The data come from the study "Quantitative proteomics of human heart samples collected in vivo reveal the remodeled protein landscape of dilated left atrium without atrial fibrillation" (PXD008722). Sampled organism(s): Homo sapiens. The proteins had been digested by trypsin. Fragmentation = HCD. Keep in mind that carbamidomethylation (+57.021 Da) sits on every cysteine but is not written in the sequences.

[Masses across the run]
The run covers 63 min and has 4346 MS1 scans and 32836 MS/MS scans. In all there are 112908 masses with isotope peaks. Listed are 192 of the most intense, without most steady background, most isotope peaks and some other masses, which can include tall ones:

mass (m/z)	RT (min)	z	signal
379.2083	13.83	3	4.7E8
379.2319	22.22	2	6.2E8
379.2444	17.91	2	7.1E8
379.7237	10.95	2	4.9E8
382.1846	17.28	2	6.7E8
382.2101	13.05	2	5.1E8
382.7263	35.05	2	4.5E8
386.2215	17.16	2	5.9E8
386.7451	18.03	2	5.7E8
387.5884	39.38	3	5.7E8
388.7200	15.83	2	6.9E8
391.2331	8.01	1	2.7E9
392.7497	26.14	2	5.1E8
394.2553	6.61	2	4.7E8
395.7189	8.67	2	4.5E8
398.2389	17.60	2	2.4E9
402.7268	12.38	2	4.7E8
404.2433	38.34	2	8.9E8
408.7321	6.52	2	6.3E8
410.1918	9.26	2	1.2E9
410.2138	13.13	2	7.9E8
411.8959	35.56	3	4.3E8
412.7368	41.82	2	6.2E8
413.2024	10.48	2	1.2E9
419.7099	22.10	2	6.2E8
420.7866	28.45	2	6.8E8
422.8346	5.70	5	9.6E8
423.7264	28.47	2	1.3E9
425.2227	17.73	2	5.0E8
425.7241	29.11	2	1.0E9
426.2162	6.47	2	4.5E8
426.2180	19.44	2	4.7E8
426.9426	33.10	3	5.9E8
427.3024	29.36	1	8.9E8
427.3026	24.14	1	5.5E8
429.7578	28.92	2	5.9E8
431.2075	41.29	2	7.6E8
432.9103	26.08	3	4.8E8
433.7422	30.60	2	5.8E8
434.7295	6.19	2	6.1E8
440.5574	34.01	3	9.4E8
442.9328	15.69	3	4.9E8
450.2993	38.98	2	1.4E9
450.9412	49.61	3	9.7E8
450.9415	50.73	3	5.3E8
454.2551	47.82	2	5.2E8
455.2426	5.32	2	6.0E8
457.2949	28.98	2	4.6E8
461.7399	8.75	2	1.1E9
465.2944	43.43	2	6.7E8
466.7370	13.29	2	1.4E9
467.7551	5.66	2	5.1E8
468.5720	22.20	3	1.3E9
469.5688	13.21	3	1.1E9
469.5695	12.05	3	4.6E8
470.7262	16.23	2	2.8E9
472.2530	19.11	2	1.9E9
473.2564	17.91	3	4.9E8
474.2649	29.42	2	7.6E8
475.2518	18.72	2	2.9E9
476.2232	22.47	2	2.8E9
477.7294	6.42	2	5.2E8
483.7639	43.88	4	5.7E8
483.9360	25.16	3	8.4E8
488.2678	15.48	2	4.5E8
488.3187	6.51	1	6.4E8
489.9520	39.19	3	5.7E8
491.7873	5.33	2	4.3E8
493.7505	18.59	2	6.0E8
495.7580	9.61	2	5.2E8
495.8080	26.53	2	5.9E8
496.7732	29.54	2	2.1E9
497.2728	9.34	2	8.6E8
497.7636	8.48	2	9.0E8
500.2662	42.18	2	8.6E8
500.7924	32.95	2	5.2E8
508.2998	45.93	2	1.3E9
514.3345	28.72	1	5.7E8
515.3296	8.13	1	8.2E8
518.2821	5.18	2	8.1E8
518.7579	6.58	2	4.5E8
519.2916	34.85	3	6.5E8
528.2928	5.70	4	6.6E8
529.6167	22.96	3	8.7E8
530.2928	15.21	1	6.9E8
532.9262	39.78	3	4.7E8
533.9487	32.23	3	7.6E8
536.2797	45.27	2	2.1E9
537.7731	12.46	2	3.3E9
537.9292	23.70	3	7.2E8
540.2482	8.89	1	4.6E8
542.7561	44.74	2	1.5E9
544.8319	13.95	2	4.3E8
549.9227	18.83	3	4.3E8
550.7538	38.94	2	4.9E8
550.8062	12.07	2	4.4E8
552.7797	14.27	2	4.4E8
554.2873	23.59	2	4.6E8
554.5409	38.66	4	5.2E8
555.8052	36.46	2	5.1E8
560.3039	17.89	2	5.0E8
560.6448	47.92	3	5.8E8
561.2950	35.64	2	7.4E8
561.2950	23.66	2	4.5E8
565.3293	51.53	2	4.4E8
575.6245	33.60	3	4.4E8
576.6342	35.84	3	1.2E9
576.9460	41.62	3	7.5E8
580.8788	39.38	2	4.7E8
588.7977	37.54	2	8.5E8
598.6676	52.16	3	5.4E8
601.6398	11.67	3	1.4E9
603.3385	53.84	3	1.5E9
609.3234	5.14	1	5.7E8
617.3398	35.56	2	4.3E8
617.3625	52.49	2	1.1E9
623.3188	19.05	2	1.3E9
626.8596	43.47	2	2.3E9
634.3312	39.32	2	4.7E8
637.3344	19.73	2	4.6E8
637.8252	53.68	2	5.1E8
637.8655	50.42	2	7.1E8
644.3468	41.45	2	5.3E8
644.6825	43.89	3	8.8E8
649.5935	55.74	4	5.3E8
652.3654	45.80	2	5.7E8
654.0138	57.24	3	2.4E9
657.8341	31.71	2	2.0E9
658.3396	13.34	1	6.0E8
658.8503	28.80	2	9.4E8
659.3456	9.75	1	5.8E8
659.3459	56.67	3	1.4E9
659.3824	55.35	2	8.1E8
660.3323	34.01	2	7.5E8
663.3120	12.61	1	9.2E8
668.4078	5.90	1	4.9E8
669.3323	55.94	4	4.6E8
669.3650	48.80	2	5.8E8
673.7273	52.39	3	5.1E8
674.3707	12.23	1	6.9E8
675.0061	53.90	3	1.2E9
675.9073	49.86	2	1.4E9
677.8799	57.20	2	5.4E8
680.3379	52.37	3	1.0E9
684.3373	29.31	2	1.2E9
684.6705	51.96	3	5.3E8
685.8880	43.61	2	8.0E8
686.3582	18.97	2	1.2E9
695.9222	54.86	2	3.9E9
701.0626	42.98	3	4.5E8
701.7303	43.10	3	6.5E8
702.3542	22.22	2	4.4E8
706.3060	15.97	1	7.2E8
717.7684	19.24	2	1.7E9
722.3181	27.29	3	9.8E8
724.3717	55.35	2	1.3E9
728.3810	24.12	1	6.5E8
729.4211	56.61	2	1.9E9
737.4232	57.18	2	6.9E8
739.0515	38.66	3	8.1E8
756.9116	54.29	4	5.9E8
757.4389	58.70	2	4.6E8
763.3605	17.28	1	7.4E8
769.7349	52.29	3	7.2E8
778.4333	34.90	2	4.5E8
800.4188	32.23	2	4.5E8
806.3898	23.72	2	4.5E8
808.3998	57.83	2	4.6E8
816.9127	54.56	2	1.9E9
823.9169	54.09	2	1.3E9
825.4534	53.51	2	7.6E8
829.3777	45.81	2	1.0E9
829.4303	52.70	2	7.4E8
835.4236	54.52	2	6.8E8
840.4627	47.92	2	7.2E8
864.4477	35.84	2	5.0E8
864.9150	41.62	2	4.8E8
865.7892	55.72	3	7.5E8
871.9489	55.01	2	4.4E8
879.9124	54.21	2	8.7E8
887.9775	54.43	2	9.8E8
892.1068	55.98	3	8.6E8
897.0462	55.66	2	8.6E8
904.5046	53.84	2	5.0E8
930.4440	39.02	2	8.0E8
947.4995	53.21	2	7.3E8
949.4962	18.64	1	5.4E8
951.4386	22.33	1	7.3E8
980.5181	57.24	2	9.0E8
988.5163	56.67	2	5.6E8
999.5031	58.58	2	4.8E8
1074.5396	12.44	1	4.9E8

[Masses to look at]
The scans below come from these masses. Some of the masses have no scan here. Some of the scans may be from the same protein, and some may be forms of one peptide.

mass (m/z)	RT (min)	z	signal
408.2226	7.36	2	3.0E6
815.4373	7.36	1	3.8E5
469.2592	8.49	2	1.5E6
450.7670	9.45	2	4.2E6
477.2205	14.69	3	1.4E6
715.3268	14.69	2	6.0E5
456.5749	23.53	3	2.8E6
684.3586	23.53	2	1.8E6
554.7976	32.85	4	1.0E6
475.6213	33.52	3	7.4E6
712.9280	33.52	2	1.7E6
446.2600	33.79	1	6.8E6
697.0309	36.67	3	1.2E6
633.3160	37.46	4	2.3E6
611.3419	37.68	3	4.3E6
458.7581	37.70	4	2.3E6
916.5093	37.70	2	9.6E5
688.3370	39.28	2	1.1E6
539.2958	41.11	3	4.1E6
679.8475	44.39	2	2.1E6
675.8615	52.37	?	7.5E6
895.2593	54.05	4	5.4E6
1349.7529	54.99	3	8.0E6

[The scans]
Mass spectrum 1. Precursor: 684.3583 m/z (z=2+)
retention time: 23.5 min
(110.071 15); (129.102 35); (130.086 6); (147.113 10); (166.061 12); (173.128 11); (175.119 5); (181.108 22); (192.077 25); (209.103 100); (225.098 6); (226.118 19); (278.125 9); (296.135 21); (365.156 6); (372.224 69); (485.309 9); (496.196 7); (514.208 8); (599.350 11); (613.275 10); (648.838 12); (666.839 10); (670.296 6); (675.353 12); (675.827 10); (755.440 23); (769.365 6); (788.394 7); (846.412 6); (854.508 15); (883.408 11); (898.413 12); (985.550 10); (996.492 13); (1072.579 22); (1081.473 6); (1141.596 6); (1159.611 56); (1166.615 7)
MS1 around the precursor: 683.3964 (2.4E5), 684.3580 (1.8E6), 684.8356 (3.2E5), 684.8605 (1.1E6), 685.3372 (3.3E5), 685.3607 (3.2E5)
Candidates:
#1 AHSSMVGVNLPQK	almost certain, 99%
Labelled peaks:
* 110.071 = immonium H
* 129.102 = y1-H2O
* 130.086 = y1-NH3
* 147.113 = y1
* 181.108 = a2
* 209.103 = b2
* 225.098 = int(HS)
* 226.118 = int(PQ)
* 278.125 = b3-H2O
* 296.135 = b3
* 365.156 = b4-H2O
* 372.224 = y3
* 485.309 = y4
* 496.196 = b5-H2O
* 514.208 = b5
* 599.350 = y5
* 613.275 = b6
* 648.838 = y12 2+
* 670.296 = b7
* 675.353 = parent-H2O 2+
* 755.440 = y7
* 769.365 = b8
* 854.508 = y8
* 883.408 = b9
* 985.550 = y9
* 996.492 = b10
* 1072.579 = y10
* 1141.596 = y11-H2O
* 1159.611 = y11

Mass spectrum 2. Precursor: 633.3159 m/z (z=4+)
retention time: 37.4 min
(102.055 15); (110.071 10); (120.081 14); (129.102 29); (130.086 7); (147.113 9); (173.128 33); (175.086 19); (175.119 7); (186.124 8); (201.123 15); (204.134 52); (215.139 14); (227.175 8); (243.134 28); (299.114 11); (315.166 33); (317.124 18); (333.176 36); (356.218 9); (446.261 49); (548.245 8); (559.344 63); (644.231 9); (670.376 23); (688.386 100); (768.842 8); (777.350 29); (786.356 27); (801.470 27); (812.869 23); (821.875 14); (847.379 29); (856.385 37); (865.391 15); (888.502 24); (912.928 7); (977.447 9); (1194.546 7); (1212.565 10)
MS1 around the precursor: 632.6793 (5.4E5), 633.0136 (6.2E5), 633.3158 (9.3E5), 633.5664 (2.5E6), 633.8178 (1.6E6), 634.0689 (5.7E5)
Candidates:
#1 W(+15.99)NTEDKVSHVSTGGGASLELLEGK	about even, 40%
#2 none of these	about even, 60%
Labelled peaks:
* 102.055 = immonium E
* 110.071 = immonium H
* 129.102 = y1-H2O
* 130.086 = y1-NH3
* 147.113 = y1
* 173.128 = int(SL-CO)
* 175.086 = a1
* 186.124 = y2-H2O
* 201.123 = int(SL)
* 204.134 = y2
* 215.139 = int(LE-CO)
* 227.175 = int(LL)
* 243.134 = int(LE)
* 299.114 = b2-H2O
* 315.166 = y3-H2O
* 317.124 = b2
* 333.176 = y3
* 356.218 = int(LEL)
* 446.261 = y4
* 559.344 = y5
* 644.231 = b5-H2O
* 670.376 = y6-H2O
* 688.386 = y6
* 777.350 = b15-H2O 2+
* 786.356 = b15 2+
* 801.470 = y7
* 812.869 = b16-H2O 2+
* 821.875 = b16 2+
* 856.385 = b17-H2O 2+
* 865.391 = b17 2+
* 888.502 = y8
* 912.928 = b18-H2O 2+
* 977.447 = b19-H2O 2+
* 1194.546 = b10-H2O
* 1212.565 = b10

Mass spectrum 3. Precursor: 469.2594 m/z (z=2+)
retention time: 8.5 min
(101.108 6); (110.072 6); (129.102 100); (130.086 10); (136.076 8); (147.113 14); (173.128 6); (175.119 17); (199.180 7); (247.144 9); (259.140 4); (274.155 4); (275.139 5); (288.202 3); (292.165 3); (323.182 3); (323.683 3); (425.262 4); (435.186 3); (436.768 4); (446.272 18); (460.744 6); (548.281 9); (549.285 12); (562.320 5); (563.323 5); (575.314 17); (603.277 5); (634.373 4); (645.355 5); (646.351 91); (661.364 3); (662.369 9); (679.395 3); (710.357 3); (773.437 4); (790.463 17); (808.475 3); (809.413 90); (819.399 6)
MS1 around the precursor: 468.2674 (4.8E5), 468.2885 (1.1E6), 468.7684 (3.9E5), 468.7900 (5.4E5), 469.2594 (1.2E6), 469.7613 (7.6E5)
Candidates:
#1 KYAEAVTR	almost certain, 99%
Labelled peaks:
* 101.108 = a1
* 136.076 = immonium Y
* 175.119 = y1
* 259.140 = y2-NH3
* 274.155 = b2-H2O
* 275.139 = b2-NH3
* 292.165 = b2
* 435.186 = int(YAEA)
* 446.272 = y4
* 460.744 = parent-NH3 2+
* 575.314 = y5
* 646.351 = y6
* 809.413 = y7

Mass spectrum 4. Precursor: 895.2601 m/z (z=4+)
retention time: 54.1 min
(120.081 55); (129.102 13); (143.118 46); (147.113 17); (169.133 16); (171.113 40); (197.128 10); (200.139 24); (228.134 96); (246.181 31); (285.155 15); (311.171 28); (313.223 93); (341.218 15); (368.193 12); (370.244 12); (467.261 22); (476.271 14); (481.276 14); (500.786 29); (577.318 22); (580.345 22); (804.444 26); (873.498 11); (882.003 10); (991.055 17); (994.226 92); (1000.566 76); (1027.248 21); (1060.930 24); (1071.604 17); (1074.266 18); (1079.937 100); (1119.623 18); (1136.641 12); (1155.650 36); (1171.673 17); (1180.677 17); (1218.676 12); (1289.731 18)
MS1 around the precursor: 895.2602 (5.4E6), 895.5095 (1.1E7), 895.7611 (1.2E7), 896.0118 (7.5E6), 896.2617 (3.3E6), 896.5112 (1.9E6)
Candidates:
#1 IGGIGTVPVGRVETGILRPGMVVTFAPVNITTEVK	highly likely, 90%
Labelled peaks:
* 120.081 = immonium F
* 129.102 = y1-H2O
* 143.118 = a2
* 147.113 = y1
* 169.133 = int(VP-CO)
* 171.113 = b2
* 197.128 = int(VP)
* 200.139 = a3
* 228.134 = b3
* 246.181 = y2
* 285.155 = int(GGIG)
* 311.171 = int(PVN)
* 313.223 = a4
* 341.218 = b4
* 476.271 = y4
* 481.276 = b6-H2O
* 500.786 = y9 2+
* 577.318 = y5
* 580.345 = b7-H2O
* 804.444 = y7
* 994.226 = y28 3+
* 1000.566 = y9
* 1027.248 = y29 3+
* 1060.930 = y30 3+
* 1071.604 = y10
* 1079.937 = y31 3+
* 1136.641 = y33 3+
* 1155.650 = y34 3+
* 1171.673 = b24-H2O 2+
* 1180.677 = b24 2+
* 1218.676 = y11
* 1289.731 = b26 2+

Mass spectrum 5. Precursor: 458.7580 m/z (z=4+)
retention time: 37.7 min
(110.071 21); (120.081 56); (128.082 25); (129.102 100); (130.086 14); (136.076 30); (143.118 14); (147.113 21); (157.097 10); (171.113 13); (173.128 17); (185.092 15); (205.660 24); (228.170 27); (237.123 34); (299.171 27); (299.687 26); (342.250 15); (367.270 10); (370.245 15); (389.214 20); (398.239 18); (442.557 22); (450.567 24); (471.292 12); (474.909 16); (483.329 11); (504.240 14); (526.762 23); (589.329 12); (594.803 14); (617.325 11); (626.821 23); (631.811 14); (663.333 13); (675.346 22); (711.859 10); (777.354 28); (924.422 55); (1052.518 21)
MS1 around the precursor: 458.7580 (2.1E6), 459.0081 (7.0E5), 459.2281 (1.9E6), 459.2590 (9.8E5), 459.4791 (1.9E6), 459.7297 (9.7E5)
Candidates:
#1 IKAAVPSIKFCLDNGAK	almost certain, 99%
Labelled peaks:
* 120.081 = immonium F
* 129.102 = y1-H2O
* 130.086 = y1-NH3
* 147.113 = y1
* 370.245 = int(KAAV)
* 389.214 = y4
* 450.567 = y12 3+
* 483.329 = b5
* 504.240 = y5
* 526.762 = y9 2+
* 617.325 = y6
* 626.821 = y11 2+
* 675.346 = y12 2+
* 777.354 = y7
* 924.422 = y8
* 1052.518 = y9

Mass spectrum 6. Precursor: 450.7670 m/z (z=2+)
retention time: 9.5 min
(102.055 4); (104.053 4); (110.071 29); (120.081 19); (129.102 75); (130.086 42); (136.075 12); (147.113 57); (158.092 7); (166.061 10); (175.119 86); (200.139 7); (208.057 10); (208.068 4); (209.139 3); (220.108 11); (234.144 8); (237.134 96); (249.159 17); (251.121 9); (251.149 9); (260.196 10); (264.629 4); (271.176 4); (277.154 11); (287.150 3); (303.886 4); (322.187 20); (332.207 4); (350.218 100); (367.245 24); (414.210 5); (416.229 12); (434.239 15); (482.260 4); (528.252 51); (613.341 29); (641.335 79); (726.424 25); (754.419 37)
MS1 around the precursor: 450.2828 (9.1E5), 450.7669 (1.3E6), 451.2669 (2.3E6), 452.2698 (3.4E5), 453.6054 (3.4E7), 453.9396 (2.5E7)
Candidates:
#1 RQENLLK	highly likely, 85%
#2 none of these	less likely, 15%
Labelled peaks:
* 102.055 = immonium E
* 129.102 = y1-H2O
* 130.086 = y1-NH3
* 147.113 = y1
* 260.196 = y2
* 264.629 = b4 2+
* 414.210 = b3
* 528.252 = b4
* 613.341 = a5
* 641.335 = b5
* 726.424 = a6
* 754.419 = b6

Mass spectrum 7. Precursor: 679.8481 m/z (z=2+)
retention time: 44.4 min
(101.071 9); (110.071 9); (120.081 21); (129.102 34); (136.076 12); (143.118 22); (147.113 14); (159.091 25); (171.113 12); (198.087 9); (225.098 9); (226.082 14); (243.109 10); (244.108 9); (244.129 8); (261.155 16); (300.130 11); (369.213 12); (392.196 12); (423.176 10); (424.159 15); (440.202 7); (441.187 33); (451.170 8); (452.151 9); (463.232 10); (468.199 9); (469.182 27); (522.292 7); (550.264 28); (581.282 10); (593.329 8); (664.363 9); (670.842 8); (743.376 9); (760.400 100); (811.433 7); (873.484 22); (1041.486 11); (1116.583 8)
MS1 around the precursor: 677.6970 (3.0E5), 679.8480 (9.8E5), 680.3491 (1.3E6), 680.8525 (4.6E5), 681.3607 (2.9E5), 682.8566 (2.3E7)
Candidates:
#1 QNGWLPISAMNK	almost certain, 99%
Labelled peaks:
* 101.071 = a1
* 129.102 = y1-H2O
* 147.113 = y1
* 159.091 = immonium W
* 225.098 = b2-H2O
* 226.082 = b2-NH3
* 243.109 = b2
* 244.108 = int(GW)
* 244.129 = y2-NH3
* 261.155 = y2
* 300.130 = b3
* 369.213 = int(PISA)
* 392.196 = y3
* 463.232 = y4
* 468.199 = b4-H2O
* 469.182 = b4-NH3
* 550.264 = y5
* 581.282 = b5-H2O
* 670.842 = parent-H2O 2+
* 743.376 = y7-NH3
* 760.400 = y7
* 873.484 = y8
* 1116.583 = y10
Likely interfering peptide: AVM(+15.99)DDFAAFVEK (2+, m/z 679.82): b2 171.113, y4 522.292, y5 593.329, y6 664.363, y7 811.433, y9 1041.486

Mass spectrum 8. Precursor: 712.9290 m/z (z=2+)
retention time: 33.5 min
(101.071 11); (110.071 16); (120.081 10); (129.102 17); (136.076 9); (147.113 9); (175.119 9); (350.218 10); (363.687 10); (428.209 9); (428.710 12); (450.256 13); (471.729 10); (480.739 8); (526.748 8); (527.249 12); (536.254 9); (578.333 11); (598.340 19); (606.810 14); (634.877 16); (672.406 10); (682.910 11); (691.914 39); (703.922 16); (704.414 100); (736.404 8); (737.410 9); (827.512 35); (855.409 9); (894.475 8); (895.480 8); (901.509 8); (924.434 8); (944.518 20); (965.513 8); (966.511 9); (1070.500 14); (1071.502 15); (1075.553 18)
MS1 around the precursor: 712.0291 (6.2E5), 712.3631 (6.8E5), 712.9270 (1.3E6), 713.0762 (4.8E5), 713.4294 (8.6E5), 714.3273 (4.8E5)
Candidates:
#1 LRRGDLPFVVPR	highly likely, 90%
Labelled peaks:
* 120.081 = immonium F
* 175.119 = y1
* 578.333 = y10 2+
* 598.340 = b5
* 703.922 = parent-H2O 2+
* 704.414 = parent-NH3 2+
* 827.512 = y7

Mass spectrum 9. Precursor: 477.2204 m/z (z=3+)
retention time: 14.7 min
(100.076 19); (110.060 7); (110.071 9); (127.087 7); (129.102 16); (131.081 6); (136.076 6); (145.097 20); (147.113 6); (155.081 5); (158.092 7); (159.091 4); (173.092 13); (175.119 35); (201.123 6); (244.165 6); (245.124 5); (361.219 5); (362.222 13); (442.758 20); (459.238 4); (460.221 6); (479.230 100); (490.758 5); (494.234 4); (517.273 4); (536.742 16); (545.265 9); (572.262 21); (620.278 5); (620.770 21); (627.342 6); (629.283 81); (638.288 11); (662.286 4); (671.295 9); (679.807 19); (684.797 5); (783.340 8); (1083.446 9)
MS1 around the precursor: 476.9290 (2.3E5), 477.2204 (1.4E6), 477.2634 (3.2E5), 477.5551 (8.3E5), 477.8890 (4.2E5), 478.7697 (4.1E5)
Candidates:
#1 ATNADYRGSGFDR	almost certain, 99%
Labelled peaks:
* 136.076 = immonium Y
* 145.097 = a2
* 155.081 = b2-H2O
* 158.092 = y1-NH3
* 173.092 = b2
* 175.119 = y1
* 479.230 = y8 2+
* 494.234 = y4
* 536.742 = y9 2+
* 572.262 = y10 2+
* 620.278 = y6-H2O
* 620.770 = y11-NH3 2+
* 629.283 = y11 2+
* 638.288 = y6
* 671.295 = y12-NH3 2+
* 679.807 = y12 2+

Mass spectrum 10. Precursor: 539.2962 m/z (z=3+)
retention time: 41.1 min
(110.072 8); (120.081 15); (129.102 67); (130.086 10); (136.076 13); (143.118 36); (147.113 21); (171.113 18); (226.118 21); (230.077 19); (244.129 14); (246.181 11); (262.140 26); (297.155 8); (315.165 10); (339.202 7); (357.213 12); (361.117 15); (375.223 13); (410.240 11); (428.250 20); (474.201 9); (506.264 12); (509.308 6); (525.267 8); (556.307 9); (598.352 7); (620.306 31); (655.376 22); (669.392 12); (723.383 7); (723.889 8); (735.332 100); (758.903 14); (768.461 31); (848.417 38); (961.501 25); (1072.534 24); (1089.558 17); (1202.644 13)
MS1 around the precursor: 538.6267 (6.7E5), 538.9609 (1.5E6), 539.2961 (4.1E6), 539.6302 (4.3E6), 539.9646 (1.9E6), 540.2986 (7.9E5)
Candidates:
#1 VADKIQLIN(+0.98)NMLDK	highly likely, 95%
Labelled peaks:
* 129.102 = y1-H2O
* 130.086 = y1-NH3
* 143.118 = a2
* 147.113 = y1
* 171.113 = b2
* 230.077 = int(N(+0.98)N)
* 244.129 = y2-H2O
* 262.140 = y2
* 315.165 = int(ADK)
* 357.213 = y3-H2O
* 361.117 = int(N(+0.98)NM)
* 375.223 = y3
* 428.250 = int(ADKI)
* 474.201 = int(IN(+0.98)NM)
* 506.264 = y4
* 509.308 = b5-H2O
* 620.306 = y5
* 655.376 = b6
* 723.383 = y12 2+
* 723.889 = y12 2+ isotope
* 735.332 = y6
* 758.903 = y13 2+
* 768.461 = b7
* 848.417 = y7
* 961.501 = y8
* 1072.534 = y9-NH3
* 1089.558 = y9
* 1202.644 = y10

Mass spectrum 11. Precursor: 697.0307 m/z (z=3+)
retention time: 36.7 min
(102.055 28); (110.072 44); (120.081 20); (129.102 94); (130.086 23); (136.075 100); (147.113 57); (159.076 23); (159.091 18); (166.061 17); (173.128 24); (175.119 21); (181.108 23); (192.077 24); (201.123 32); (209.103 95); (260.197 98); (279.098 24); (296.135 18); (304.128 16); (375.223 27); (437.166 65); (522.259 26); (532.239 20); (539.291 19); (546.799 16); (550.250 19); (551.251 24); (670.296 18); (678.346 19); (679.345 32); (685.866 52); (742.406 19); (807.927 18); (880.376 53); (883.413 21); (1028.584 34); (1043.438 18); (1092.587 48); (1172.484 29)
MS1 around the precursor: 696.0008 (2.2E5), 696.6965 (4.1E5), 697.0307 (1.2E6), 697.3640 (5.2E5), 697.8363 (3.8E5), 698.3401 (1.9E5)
Candidates:
#1 AHSSMVGVNLPQKAGGFLM(+15.99)K picked at isotope +1	more likely than not, 80%
#2 AHSSMVGVNLP(+15.99)QKAGGFLMK picked at isotope +1	less likely, 10%
These differ only in where the modification sits.
Labelled peaks, assuming the first:
* 110.072 = immonium H
* 120.081 = immonium F
* 129.102 = y1-H2O
* 130.086 = y1-NH3
* 147.113 = y1
* 181.108 = a2
* 209.103 = b2
* 296.135 = b3
* 539.291 = int(PQKAGG)
* 546.799 = y10 2+
* 670.296 = b7
* 883.413 = b9
* 1028.584 = y10-CH4SO
* 1092.587 = y10

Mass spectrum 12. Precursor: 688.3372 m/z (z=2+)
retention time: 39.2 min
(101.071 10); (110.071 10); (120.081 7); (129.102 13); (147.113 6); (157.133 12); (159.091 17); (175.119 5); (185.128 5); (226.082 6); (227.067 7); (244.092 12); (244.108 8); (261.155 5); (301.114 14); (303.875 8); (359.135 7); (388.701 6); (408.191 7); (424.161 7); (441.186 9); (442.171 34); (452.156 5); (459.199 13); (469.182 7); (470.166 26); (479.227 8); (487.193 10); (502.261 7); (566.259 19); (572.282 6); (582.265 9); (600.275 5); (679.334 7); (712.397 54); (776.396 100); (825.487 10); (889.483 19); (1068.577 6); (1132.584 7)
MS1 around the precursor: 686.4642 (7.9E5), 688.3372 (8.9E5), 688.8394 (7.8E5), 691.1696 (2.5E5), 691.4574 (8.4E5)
Candidates:
#1 QN(+0.98)GWLPISAM(+15.99)NK	almost certain, 98%
Labelled peaks:
* 101.071 = a1
* 129.102 = y1-H2O
* 147.113 = y1
* 159.091 = immonium W
* 226.082 = b2-H2O
* 227.067 = b2-NH3
* 244.092 = b2
* 244.108 = int(GW)
* 261.155 = y2
* 301.114 = b3
* 359.135 = int(N(+0.98)GW)
* 388.701 = y7 2+
* 408.191 = y3
* 459.199 = a4
* 469.182 = b4-H2O
* 470.166 = b4-NH3
* 479.227 = y4
* 487.193 = b4
* 502.261 = y5-CH4SO
* 566.259 = y5
* 572.282 = a5
* 582.265 = b5-H2O
* 600.275 = b5
* 712.397 = y7-CH4SO
* 776.396 = y7
* 825.487 = y8-CH4SO
* 889.483 = y8
* 1068.577 = y10-CH4SO
* 1132.584 = y10

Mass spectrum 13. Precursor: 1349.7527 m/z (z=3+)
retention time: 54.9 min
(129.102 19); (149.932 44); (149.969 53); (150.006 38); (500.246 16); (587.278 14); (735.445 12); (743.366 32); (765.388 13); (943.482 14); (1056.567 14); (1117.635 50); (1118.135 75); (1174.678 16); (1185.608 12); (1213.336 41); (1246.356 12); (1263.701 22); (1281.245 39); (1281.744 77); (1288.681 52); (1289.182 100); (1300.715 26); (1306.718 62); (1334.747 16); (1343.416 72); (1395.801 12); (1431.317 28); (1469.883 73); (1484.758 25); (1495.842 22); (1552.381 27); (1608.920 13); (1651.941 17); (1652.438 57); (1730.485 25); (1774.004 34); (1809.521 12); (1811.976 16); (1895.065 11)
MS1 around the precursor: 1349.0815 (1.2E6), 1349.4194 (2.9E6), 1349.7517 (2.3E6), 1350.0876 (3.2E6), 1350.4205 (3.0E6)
Candidates:
#1 KEGNASGVSLLEALDTILPPTRPTDKPLRLPLQDVYK picked at isotope +2	more likely than not, 75%
#2 KEGNASGVSLLEALDTILPPTRPTDKPLRLPLQ(+0.98)DVYK picked at isotope +1	less likely, 15%
Deamidation and a 13C precursor both add about 1 Da.
Labelled peaks, assuming the first:
* 129.102 = y1-H2O
* 500.246 = b5
* 587.278 = b6
* 735.445 = y12 2+
* 743.366 = b8
* 943.482 = b10
* 1056.567 = b11
* 1117.635 = y19 2+
* 1118.135 = y19 2+ isotope
* 1185.608 = b12
* 1281.245 = y22 2+
* 1281.744 = y22 2+ isotope
* 1288.681 = b25 2+
* 1289.182 = b25 2+ isotope
* 1343.416 = parent-NH3 3+
* 1469.883 = y12
* 1484.758 = b15
* 1651.941 = y29 2+
* 1652.438 = y29 2+ isotope
* 1811.976 = b18

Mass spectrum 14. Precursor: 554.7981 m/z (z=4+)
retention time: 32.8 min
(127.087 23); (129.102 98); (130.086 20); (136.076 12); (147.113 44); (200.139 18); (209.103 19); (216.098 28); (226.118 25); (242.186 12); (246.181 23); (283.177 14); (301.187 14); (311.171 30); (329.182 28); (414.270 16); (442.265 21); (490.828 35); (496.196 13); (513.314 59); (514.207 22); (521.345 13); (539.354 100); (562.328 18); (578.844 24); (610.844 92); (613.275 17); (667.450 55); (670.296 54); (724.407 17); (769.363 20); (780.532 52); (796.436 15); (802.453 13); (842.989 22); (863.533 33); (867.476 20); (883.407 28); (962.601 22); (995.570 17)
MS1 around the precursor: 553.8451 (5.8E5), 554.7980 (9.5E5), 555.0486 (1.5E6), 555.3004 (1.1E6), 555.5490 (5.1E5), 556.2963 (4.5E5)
Against scan 1, the neutral mass is about 848.46 Da heavier. Recurring here: scan 1's b2, b5, b6, b7, b8, b9 and y1.
Candidates:
#1 AHSSMVGVNLPQKAGGFLM(+15.99)KK	almost certain, 99%
Labelled peaks:
* 129.102 = y1-H2O
* 130.086 = y1-NH3
* 147.113 = y1
* 209.103 = b2
* 496.196 = b5-H2O
* 514.207 = b5
* 578.844 = y11-CH4SO 2+
* 610.844 = y11 2+
* 613.275 = b6
* 670.296 = b7
* 724.407 = y13 2+
* 769.363 = b8
* 796.436 = y7
* 802.453 = y15 2+
* 867.476 = y8
* 883.407 = b9
* 995.570 = y9

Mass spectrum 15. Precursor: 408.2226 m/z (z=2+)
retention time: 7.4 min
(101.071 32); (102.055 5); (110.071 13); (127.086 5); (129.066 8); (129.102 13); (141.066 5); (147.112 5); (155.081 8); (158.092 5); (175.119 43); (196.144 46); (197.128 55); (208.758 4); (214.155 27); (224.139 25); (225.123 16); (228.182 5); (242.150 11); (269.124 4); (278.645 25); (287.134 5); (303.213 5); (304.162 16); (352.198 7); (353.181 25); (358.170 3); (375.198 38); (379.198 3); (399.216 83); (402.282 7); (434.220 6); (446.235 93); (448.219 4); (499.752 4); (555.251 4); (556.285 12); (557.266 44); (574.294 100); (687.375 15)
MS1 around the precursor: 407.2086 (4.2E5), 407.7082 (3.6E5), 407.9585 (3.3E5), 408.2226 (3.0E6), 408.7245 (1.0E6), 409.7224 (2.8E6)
Candidates:
#1 QLQAAER	almost certain, 99%
Labelled peaks:
* 101.071 = a1
* 102.055 = immonium E
* 158.092 = y1-NH3
* 175.119 = y1
* 214.155 = a2
* 224.139 = b2-H2O
* 225.123 = b2-NH3
* 242.150 = b2
* 278.645 = y5-H2O 2+
* 287.134 = y2-NH3
* 304.162 = y2
* 352.198 = b3-H2O
* 353.181 = b3-NH3
* 358.170 = y3-NH3
* 375.198 = y3
* 399.216 = parent-H2O 2+
* 446.235 = y4
* 556.285 = y5-H2O
* 557.266 = y5-NH3
* 574.294 = y5
* 687.375 = y6

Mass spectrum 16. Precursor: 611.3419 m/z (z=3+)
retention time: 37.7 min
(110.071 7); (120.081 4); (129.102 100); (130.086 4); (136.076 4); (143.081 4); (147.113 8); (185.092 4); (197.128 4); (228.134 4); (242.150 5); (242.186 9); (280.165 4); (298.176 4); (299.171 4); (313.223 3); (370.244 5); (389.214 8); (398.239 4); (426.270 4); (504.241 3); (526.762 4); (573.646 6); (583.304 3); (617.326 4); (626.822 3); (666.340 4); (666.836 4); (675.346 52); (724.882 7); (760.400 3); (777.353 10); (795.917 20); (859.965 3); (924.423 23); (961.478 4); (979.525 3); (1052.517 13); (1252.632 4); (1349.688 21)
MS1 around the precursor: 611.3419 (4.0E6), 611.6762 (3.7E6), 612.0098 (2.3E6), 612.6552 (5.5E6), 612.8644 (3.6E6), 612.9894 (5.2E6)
The same neutral mass as scan 5, in a different charge state and at about the same time. Recurring here: that scan's y5, y6, y7, y8, y9, y9 2+, y11 2+ and y12 2+.
Candidates:
#1 IKAAVPSIKFCLDNGAK	almost certain, 99%
Labelled peaks:
* 120.081 = immonium F
* 129.102 = y1-H2O
* 130.086 = y1-NH3
* 143.081 = int(AA)
* 147.113 = y1
* 185.092 = int(PS)
* 197.128 = int(VP)
* 242.150 = int(AAV)
* 242.186 = b2
* 280.165 = int(PSI-H2O)
* 298.176 = int(PSI)
* 313.223 = b3
* 370.244 = int(KAAV)
* 389.214 = y4
* 426.270 = int(PSIK)
* 504.241 = y5
* 526.762 = y9 2+
* 573.646 = y16 3+
* 583.304 = y10 2+
* 617.326 = y6
* 626.822 = y11 2+
* 666.340 = y12-H2O 2+
* 666.836 = y12-NH3 2+
* 675.346 = y12 2+
* 724.882 = y13 2+
* 760.400 = y14 2+
* 777.353 = y7
* 795.917 = y15 2+
* 859.965 = y16 2+
* 924.423 = y8
* 1052.517 = y9
* 1252.632 = y11
* 1349.688 = y12

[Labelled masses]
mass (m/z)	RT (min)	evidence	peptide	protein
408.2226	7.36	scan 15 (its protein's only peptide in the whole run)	QLQAAER	LAMA4 (rests on one peptide)
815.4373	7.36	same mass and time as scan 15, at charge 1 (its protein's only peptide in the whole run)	QLQAAER	LAMA4 (rests on one peptide)
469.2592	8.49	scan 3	KYAEAVTR	PGK1
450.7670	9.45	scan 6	RQENLLK	GOLGA4
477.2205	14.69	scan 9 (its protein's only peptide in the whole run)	ATNADYRGSGFDR	ENDOG (rests on one peptide)
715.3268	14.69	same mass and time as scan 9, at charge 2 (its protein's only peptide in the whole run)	ATNADYRGSGFDR	ENDOG (rests on one peptide)
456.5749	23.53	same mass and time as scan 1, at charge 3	AHSSMVGVNLPQK	PGK1
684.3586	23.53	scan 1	AHSSMVGVNLPQK	PGK1
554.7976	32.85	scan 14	AHSSMVGVNLPQKAGGFLM(+15.99)KK	PGK1
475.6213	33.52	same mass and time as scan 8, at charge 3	LRRGDLPFVVPR	MYH9
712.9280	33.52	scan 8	LRRGDLPFVVPR	MYH9
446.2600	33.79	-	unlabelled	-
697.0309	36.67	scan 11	AHSSMVGVNLPQKAGGFLM(+15.99)K picked at isotope +1 (site uncertain)	PGK1
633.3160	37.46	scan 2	W(+15.99)NTEDKVSHVSTGGGASLELLEGK (only a guess)	PGK1 (or a close relative), if the peptide is right
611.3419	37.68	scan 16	IKAAVPSIKFCLDNGAK	PGK1
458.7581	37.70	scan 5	IKAAVPSIKFCLDNGAK	PGK1
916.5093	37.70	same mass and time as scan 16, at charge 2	IKAAVPSIKFCLDNGAK	PGK1
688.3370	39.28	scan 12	QN(+0.98)GWLPISAM(+15.99)NK	NDUFV2
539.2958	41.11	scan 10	VADKIQLIN(+0.98)NMLDK	PGK1
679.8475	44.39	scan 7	QNGWLPISAMNK	NDUFV2
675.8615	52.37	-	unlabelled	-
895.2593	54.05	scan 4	IGGIGTVPVGRVETGILRPGMVVTFAPVNITTEVK	EEF1A2
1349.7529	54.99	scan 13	KEGNASGVSLLEALDTILPPTRPTDKPLRLPLQDVYK picked at isotope +2 (uncertain)	EEF1A2

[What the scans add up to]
- Scans 1, 3, 5, 10, 11, 14 and 16: 6 peptides of Phosphoglycerate kinase 1 (PGK1, P00558). These scans cover residues 40-56, 172-192, 217-230 and 323-330 of its 417 residues. Scan 2 may belong here too.
- Scans 4 and 13: 2 peptides of Elongation factor 1-alpha 2 (EEF1A2, Q05639). These scans cover residues 219-290 of its 463 residues.